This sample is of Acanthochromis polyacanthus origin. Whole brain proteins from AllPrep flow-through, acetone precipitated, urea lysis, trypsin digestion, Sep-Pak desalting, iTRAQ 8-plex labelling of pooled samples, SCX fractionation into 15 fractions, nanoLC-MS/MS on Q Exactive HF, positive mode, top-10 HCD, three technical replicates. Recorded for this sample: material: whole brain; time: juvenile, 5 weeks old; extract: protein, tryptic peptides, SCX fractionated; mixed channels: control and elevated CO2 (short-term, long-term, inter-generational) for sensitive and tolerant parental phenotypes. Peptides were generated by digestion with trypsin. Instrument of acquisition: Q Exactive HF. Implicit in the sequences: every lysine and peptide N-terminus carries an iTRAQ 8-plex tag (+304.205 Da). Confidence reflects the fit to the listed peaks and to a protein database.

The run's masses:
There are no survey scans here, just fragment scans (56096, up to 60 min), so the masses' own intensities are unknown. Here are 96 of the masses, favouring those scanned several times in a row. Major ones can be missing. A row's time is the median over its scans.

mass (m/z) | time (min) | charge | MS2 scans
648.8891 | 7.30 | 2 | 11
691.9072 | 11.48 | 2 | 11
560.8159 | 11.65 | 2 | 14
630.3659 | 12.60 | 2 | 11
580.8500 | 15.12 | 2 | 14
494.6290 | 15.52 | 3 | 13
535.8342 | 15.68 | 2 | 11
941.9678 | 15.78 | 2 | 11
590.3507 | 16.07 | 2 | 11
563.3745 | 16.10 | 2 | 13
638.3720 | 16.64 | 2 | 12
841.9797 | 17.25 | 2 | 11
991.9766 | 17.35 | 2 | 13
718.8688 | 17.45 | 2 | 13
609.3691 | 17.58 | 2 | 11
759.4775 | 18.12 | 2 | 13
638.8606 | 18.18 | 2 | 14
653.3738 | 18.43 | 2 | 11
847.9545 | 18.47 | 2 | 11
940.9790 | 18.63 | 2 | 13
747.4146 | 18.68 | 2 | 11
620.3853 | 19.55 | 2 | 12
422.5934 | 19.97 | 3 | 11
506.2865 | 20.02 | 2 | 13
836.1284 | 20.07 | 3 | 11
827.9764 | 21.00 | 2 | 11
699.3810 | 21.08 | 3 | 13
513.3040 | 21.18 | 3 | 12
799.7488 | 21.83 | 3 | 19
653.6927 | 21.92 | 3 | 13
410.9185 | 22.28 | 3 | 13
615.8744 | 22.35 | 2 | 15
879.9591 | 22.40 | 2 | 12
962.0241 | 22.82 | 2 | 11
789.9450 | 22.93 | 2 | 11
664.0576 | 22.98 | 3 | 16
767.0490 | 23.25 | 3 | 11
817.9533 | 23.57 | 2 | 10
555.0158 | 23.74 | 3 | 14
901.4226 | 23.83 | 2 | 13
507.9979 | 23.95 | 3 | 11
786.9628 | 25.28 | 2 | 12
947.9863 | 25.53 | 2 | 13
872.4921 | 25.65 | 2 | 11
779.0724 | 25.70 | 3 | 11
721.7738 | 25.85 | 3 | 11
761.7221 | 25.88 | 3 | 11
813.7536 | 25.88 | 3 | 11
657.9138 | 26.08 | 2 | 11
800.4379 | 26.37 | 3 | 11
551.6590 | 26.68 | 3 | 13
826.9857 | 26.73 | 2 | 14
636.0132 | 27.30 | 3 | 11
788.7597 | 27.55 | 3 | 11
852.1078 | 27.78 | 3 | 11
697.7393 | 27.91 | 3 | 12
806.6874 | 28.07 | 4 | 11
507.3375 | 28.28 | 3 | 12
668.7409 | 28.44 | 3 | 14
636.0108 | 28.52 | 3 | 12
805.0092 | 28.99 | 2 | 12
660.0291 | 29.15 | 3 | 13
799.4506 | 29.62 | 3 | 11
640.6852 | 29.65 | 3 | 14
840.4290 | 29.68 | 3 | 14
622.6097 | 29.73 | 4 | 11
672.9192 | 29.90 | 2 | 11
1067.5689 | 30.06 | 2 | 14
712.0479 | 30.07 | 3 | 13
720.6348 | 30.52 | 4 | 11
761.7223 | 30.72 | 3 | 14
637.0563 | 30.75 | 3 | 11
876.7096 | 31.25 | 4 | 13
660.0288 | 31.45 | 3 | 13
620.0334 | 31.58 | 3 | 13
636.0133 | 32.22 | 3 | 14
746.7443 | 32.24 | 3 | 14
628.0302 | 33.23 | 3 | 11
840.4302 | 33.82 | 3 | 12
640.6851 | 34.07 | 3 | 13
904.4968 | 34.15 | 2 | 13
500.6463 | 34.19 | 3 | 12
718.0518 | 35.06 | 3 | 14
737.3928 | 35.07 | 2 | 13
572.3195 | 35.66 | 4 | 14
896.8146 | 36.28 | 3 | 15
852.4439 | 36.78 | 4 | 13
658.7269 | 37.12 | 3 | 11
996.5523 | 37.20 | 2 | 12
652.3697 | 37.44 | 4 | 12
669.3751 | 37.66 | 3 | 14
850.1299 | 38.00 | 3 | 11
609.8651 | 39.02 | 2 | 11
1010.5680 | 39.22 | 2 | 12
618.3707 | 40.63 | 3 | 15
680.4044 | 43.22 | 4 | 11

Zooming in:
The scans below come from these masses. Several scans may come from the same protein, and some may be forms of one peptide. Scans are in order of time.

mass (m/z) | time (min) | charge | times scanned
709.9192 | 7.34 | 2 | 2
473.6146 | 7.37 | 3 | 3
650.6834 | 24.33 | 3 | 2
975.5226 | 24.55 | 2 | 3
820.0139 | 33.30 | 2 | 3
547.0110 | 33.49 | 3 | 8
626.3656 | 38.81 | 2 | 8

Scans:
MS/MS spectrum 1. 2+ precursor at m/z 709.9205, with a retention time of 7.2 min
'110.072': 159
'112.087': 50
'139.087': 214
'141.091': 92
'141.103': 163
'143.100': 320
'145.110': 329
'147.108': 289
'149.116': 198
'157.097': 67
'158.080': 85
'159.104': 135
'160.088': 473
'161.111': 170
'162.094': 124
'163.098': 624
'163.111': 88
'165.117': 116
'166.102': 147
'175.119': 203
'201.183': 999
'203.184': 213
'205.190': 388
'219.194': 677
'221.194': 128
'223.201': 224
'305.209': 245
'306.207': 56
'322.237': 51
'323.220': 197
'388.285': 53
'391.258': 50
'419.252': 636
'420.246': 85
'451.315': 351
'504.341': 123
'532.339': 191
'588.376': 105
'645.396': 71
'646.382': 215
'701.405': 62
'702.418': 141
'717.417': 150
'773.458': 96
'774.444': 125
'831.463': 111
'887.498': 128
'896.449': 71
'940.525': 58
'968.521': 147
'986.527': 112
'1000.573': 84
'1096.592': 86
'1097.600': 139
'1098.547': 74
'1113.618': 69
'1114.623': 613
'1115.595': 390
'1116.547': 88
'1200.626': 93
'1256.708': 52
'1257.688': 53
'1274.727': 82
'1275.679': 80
Potential peptides:
1) NINAGGHK | 99%
Annotation: y(1) at 451.32; y(2) at 588.38; y(3) at 645.40; y(4) at 702.42; y(5) at 773.46; y(6) at 887.50; y(7) at 1000.57; b(1) at 419.25; b(2) at 532.34; b(3) at 646.38; b(4) at 717.42; b(5) at 774.44; b(6) at 831.46; b(7) at 968.52; a(1) at 391.26; a(2) at 504.34; a(7) at 940.53; precursor-NH3^2+ at 701.41; imm H at 110.07

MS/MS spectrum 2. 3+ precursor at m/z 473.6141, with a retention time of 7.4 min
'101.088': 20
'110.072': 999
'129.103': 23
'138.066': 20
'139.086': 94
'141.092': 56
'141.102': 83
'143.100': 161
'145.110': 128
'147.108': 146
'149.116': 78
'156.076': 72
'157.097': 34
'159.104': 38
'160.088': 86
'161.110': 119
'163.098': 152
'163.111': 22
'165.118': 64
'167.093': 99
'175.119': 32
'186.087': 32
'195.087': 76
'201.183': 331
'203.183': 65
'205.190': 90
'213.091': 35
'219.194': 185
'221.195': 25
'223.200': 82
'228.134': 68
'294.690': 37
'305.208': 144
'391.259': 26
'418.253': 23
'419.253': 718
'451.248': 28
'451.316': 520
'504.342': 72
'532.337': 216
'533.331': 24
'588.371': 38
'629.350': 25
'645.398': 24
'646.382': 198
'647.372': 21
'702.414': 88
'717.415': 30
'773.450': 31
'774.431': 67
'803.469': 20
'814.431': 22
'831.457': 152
Same neutral mass as scan 1, in a different charge state and at about the same time. Recurring here: scan 1's b(4), b(5), b(6), y(1), y(2), y(3), y(4) and y(5).
Potential peptides:
1) NINAGGHK | 99%
Annotation: y(1) at 451.32; y(2) at 588.37; y(2)^2+ at 294.69; y(3) at 645.40; y(4) at 702.41; y(5) at 773.45; b(1) at 419.25; b(2) at 532.34; b(3) at 646.38; b(4) at 717.42; b(5) at 774.43; b(6) at 831.46; b(3)-NH3 at 629.35; b(6)-NH3 at 814.43; a(1) at 391.26; a(2) at 504.34; internal GH-CO at 167.09; internal NA at 186.09; internal GH at 195.09; internal IN at 228.13; imm H at 110.07

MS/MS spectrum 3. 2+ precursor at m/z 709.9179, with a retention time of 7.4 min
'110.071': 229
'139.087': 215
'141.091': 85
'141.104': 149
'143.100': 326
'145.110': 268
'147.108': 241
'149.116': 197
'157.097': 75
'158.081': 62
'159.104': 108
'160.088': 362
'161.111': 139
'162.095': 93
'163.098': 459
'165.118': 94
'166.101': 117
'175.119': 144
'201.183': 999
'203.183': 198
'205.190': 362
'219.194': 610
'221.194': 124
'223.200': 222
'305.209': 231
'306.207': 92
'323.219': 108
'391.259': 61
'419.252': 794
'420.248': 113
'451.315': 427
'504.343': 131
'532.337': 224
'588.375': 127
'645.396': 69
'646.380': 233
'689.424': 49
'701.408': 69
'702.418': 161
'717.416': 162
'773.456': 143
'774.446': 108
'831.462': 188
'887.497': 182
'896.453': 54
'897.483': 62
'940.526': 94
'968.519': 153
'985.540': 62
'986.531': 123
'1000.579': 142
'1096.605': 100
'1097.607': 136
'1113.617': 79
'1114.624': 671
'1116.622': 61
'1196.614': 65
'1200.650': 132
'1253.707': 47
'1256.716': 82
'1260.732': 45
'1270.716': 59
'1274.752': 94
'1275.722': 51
The same neutral mass as scan 2, in a different charge state and at about the same time. The peaks in common include that scan's b(4), b(5), b(6), y(1), y(2), y(3), y(4) and y(5).
Potential peptides:
1) NINAGGHK | 99%
Annotation: y(1) at 451.32; y(2) at 588.38; y(3) at 645.40; y(4) at 702.42; y(5) at 773.46; y(6) at 887.50; y(7) at 1000.58; b(1) at 419.25; b(2) at 532.34; b(3) at 646.38; b(4) at 717.42; b(5) at 774.45; b(6) at 831.46; b(7) at 968.52; a(1) at 391.26; a(2) at 504.34; a(4) at 689.42; a(7) at 940.53; precursor-NH3^2+ at 701.41; imm H at 110.07; intact tag at 305.21

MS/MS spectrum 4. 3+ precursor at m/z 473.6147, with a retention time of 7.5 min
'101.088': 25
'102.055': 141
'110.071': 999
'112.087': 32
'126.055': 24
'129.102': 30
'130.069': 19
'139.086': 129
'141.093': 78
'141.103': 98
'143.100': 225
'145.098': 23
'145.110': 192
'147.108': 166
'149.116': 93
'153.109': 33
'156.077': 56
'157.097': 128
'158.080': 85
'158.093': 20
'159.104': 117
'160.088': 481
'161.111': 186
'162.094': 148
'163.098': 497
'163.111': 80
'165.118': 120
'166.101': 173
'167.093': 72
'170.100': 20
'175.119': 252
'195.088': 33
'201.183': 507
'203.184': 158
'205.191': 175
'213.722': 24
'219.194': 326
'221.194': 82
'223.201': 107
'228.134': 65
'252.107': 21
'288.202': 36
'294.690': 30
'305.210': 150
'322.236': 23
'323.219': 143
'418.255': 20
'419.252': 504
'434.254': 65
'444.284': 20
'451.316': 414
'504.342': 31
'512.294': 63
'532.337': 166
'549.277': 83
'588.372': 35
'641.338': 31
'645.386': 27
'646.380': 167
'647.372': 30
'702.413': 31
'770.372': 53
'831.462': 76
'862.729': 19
The same neutral mass as scan 3, at another charge and at about the same time. The peaks in common include scan 3's b(1), b(2), b(3), b(6), y(1), y(2), y(3) and y(4).
Potential peptides:
1) NINAGGHK | 99%
Annotation: y(1) at 451.32; y(2) at 588.37; y(2)^2+ at 294.69; y(3) at 645.39; y(4) at 702.41; b(1) at 419.25; b(2) at 532.34; b(3) at 646.38; b(6) at 831.46; a(2) at 504.34; internal GGH at 252.11; imm H at 110.07; intact tag at 305.21

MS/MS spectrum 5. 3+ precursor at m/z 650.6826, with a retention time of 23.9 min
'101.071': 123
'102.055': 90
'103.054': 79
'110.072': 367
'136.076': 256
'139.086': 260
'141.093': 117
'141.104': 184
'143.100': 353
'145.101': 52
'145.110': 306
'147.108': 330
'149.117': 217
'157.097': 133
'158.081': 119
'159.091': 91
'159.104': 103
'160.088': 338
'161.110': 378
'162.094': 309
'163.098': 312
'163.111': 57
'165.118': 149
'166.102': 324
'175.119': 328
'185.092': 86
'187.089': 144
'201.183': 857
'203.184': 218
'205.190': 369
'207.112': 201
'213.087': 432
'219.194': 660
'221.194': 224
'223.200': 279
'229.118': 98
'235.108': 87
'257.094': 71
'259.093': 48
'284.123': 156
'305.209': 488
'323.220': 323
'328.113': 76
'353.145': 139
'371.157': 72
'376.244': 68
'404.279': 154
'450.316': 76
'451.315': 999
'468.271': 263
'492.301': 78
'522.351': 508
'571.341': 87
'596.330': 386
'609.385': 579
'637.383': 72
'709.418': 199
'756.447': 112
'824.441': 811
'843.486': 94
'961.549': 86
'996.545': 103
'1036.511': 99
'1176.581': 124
Potential peptides:
1) YQIDPDASFSAK | 99%
Annotation: y(1) at 451.32; y(2) at 522.35; y(3) at 609.39; y(4) at 756.45; y(5) at 843.49; b(1) at 468.27; b(2) at 596.33; b(3) at 709.42; b(4) at 824.44; b(6) at 1036.51; b(8)-H2O at 1176.58; internal PDA at 284.12; internal DPD at 328.11; imm Q at 101.07; imm Y at 136.08; intact tag at 305.21

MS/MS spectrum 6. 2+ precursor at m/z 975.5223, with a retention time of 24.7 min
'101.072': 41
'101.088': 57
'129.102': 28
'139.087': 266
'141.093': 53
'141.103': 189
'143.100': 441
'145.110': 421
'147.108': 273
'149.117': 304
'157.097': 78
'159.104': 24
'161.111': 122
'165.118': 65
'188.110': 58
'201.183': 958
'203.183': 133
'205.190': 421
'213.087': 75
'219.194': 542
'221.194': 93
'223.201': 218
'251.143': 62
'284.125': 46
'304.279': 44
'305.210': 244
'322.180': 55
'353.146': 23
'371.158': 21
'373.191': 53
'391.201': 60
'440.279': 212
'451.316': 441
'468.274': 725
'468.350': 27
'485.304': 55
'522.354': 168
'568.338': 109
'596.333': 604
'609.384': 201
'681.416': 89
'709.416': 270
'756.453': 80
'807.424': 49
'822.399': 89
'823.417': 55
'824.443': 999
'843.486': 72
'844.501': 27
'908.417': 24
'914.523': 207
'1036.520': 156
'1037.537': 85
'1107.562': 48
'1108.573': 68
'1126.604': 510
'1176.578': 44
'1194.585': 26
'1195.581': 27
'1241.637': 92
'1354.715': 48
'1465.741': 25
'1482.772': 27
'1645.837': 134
Same neutral mass as scan 5, in a different charge state. Shared peaks include that scan's b(3), b(4), b(6), y(1), y(2), y(3), y(4) and y(5).
Potential peptides:
1) YQIDPDASFSAK | 99%
Annotation: y(1) at 451.32; y(2) at 522.35; y(3) at 609.38; y(4) at 756.45; y(5) at 843.49; y(6) at 914.52; y(8) at 1126.60; y(9) at 1241.64; y(10) at 1354.72; y(11) at 1482.77; b(1) at 468.27; b(2) at 596.33; b(3) at 709.42; b(4) at 824.44; b(6) at 1036.52; b(7) at 1107.56; b(8) at 1194.59; y(11)-NH3 at 1465.74; b(4)-NH3 at 807.42; b(8)-H2O at 1176.58; a(1) at 440.28; a(2) at 568.34; a(3) at 681.42; internal DP at 213.09; internal PDA at 284.13; internal PDAS at 371.16; imm Q at 101.07; intact tag at 305.21; b(8) 13C at 1195.58

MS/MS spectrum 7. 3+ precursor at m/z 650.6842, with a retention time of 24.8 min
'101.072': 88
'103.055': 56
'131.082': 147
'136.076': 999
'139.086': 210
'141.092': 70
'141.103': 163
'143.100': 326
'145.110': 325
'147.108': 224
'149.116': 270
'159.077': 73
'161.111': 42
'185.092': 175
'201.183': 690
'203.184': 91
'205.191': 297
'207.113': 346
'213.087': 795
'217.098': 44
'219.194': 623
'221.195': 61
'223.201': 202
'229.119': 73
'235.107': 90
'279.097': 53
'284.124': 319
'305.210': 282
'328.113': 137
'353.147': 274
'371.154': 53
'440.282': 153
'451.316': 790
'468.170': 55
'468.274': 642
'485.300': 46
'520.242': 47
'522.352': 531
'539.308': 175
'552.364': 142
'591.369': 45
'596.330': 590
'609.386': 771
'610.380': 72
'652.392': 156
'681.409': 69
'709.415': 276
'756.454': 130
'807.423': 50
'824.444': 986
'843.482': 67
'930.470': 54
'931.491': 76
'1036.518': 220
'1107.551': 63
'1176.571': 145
Same neutral mass as scan 6, at another charge and at about the same time. Shared peaks include that scan's b(4), b(6), b(7), y(1), y(2), y(3), y(4) and y(5).
Potential peptides:
1) YQIDPDASFSAK | 99%
Annotation: y(1) at 451.32; y(2) at 522.35; y(3) at 609.39; y(4) at 756.45; y(5) at 843.48; b(1) at 468.27; b(2) at 596.33; b(3) at 709.42; b(4) at 824.44; b(6) at 1036.52; b(7) at 1107.55; y(3)-H2O at 591.37; b(4)-NH3 at 807.42; b(8)-H2O at 1176.57; a(1) at 440.28; internal AS-CO at 131.08; internal AS at 159.08; internal DP-CO at 185.09; internal SF-CO at 207.11; internal DP at 213.09; internal SF-H2O at 217.10; internal ID at 229.12; internal SF at 235.11; internal PDA at 284.12; internal DPD at 328.11; internal PDAS at 371.15; imm Q at 101.07; imm Y at 136.08; intact tag at 305.21

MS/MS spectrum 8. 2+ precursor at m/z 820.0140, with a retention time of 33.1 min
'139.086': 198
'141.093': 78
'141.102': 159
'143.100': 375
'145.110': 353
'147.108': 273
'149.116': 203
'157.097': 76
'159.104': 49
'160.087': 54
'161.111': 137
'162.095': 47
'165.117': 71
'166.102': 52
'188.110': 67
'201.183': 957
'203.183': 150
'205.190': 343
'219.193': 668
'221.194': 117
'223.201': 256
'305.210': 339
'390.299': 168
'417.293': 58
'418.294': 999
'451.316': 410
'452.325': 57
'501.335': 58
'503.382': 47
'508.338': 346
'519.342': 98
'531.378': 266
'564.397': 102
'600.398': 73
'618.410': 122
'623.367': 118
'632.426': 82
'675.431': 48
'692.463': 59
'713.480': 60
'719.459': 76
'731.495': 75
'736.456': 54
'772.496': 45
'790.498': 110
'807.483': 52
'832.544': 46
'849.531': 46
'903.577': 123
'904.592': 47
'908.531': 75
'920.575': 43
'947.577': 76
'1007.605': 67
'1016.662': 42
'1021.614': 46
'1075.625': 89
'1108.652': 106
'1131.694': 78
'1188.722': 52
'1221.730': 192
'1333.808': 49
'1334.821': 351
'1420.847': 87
Potential peptides:
1) LTLSALLDGK | 70%
2) LTLSALIDGK | 30%
The sequence fits with Ile and with Leu.
Annotation under the best match: y(1) at 451.32; y(2) at 508.34; y(3) at 623.37; y(4) at 736.46; y(5) at 849.53; y(6) at 920.58; y(7) at 1007.61; y(9) at 1221.73; b(1) at 418.29; b(2) at 519.34; b(3) at 632.43; b(4) at 719.46; b(5) at 790.50; b(6) at 903.58; b(7) at 1016.66; b(8) at 1131.69; b(9) at 1188.72; b(2)-H2O at 501.34; a(1) at 390.30; intact tag at 305.21

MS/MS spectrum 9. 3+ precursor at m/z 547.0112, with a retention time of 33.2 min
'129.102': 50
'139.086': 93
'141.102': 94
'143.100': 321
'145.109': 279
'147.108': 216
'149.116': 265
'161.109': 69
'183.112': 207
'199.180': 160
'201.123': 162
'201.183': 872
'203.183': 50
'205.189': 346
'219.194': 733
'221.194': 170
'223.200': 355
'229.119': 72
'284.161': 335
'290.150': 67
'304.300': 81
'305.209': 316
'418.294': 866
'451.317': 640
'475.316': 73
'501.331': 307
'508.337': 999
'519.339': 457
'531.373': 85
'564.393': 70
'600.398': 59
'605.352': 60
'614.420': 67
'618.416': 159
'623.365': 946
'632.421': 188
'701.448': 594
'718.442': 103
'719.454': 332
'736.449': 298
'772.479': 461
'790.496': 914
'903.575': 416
Potential peptides:
1) LTLSALLDGK | 70%
2) LTLSALIDGK | 30%
The sequence fits with Ile and with Leu.
Annotation under the best match: y(1) at 451.32; y(2) at 508.34; y(3) at 623.37; y(4) at 736.45; b(1) at 418.29; b(2) at 519.34; b(3) at 632.42; b(4) at 719.45; b(5) at 790.50; b(6) at 903.58; y(3)-H2O at 605.35; y(4)-H2O at 718.44; b(2)-H2O at 501.33; b(3)-H2O at 614.42; b(4)-H2O at 701.45; b(5)-H2O at 772.48; internal LS-H2O at 183.11; internal LS at 201.12; intact tag at 305.21

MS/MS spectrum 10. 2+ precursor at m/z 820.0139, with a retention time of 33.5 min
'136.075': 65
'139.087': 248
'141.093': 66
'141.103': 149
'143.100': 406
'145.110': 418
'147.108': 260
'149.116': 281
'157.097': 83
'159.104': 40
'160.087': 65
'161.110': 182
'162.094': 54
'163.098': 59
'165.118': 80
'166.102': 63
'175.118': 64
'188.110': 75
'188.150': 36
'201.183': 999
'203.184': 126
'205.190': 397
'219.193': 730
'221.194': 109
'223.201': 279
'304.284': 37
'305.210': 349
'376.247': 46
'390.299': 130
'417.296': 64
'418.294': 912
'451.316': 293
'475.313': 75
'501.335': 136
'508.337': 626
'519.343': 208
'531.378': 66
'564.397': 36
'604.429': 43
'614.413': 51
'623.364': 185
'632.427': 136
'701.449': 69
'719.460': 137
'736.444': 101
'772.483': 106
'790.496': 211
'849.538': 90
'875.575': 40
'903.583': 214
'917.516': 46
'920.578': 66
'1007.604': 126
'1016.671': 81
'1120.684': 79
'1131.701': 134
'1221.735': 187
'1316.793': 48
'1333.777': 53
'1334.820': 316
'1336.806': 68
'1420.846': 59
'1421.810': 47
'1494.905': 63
Potential peptides:
1) LTLSALLDGK | 70%
2) LTLSALIDGK | 30%
The sequence fits with Ile and with Leu.
Annotation under the best match: y(1) at 451.32; y(2) at 508.34; y(3) at 623.36; y(4) at 736.44; y(5) at 849.54; y(6) at 920.58; y(7) at 1007.60; y(8) at 1120.68; y(9) at 1221.74; b(1) at 418.29; b(2) at 519.34; b(3) at 632.43; b(4) at 719.46; b(5) at 790.50; b(6) at 903.58; b(7) at 1016.67; b(8) at 1131.70; b(2)-H2O at 501.34; b(3)-H2O at 614.41; b(4)-H2O at 701.45; b(5)-H2O at 772.48; a(1) at 390.30; a(3) at 604.43; intact tag at 305.21

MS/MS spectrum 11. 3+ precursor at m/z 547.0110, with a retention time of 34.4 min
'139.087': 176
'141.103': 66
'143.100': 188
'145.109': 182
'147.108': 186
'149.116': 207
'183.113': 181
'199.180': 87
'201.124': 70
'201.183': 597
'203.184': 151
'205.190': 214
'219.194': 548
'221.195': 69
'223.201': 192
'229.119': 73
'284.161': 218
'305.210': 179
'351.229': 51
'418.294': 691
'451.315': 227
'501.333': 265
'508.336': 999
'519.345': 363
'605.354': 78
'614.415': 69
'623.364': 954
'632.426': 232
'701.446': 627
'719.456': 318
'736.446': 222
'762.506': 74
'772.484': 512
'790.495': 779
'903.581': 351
Potential peptides:
1) LTLSALLDGK | 70%
2) LTLSALIDGK | 30%
The sequence fits with Ile and with Leu.
Annotation under the best match: y(1) at 451.32; y(2) at 508.34; y(3) at 623.36; y(4) at 736.45; b(1) at 418.29; b(2) at 519.35; b(3) at 632.43; b(4) at 719.46; b(5) at 790.50; b(6) at 903.58; y(3)-H2O at 605.35; b(2)-H2O at 501.33; b(3)-H2O at 614.42; b(4)-H2O at 701.45; b(5)-H2O at 772.48; internal LS-H2O at 183.11; internal LS at 201.12; internal LD at 229.12; intact tag at 305.21

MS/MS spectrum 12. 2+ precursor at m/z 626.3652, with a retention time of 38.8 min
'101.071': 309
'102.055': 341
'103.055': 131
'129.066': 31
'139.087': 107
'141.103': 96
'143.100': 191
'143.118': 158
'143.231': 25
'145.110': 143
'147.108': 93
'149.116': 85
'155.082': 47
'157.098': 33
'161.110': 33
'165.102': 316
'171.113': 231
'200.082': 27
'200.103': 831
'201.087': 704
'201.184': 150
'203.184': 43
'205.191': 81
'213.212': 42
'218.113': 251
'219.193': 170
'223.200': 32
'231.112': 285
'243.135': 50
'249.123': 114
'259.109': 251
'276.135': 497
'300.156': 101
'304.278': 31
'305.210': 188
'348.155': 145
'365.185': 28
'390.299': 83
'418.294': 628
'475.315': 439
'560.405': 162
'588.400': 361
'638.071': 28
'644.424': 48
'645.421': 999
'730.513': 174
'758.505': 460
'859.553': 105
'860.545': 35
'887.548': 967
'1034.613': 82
Potential peptides:
1) LGLGLEFQA | 99%
Annotation: y(2) at 218.11; y(3) at 365.19; b(1) at 418.29; b(2) at 475.32; b(3) at 588.40; b(4) at 645.42; b(5) at 758.51; b(6) at 887.55; b(7) at 1034.61; y(2)-H2O at 200.10; y(2)-NH3 at 201.09; y(3)-NH3 at 348.16; a(1) at 390.30; a(3) at 560.41; a(5) at 730.51; a(6) at 859.55; internal GL-CO at 143.12; internal GL at 171.11; internal LE at 243.14; internal FQ at 276.14; internal GLE at 300.16; imm Q at 101.07; imm E at 102.06; intact tag at 305.21

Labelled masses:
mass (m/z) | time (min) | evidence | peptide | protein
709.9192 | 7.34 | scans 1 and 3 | NINAGGHK | Non-selective voltage-gated ion channel VDAC1 (A0A3Q1FGM4)
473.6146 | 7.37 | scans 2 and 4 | NINAGGHK | Non-selective voltage-gated ion channel VDAC1 (A0A3Q1FGM4)
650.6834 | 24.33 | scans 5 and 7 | YQIDPDASFSAK | Non-selective voltage-gated ion channel VDAC1 (A0A3Q1FGM4)
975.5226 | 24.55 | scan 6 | YQIDPDASFSAK | Non-selective voltage-gated ion channel VDAC1 (A0A3Q1FGM4)
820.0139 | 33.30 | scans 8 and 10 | LTLSALLDGK (I or L uncertain) | Non-selective voltage-gated ion channel VDAC1 (A0A3Q1FGM4)
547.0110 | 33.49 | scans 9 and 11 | LTLSALLDGK (I or L uncertain) | Non-selective voltage-gated ion channel VDAC1 (A0A3Q1FGM4)
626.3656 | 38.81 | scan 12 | LGLGLEFQA | Non-selective voltage-gated ion channel VDAC1 (A0A3Q1FGM4)

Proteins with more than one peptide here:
- Scans 1, 2, 3, 4, 5, 6, 7, 8, 9, 10, 11 and 12: 4 peptides of Non-selective voltage-gated ion channel VDAC1 (A0A3Q1FGM4). These scans cover residues 225-236 and 257-283 of its 283 residues.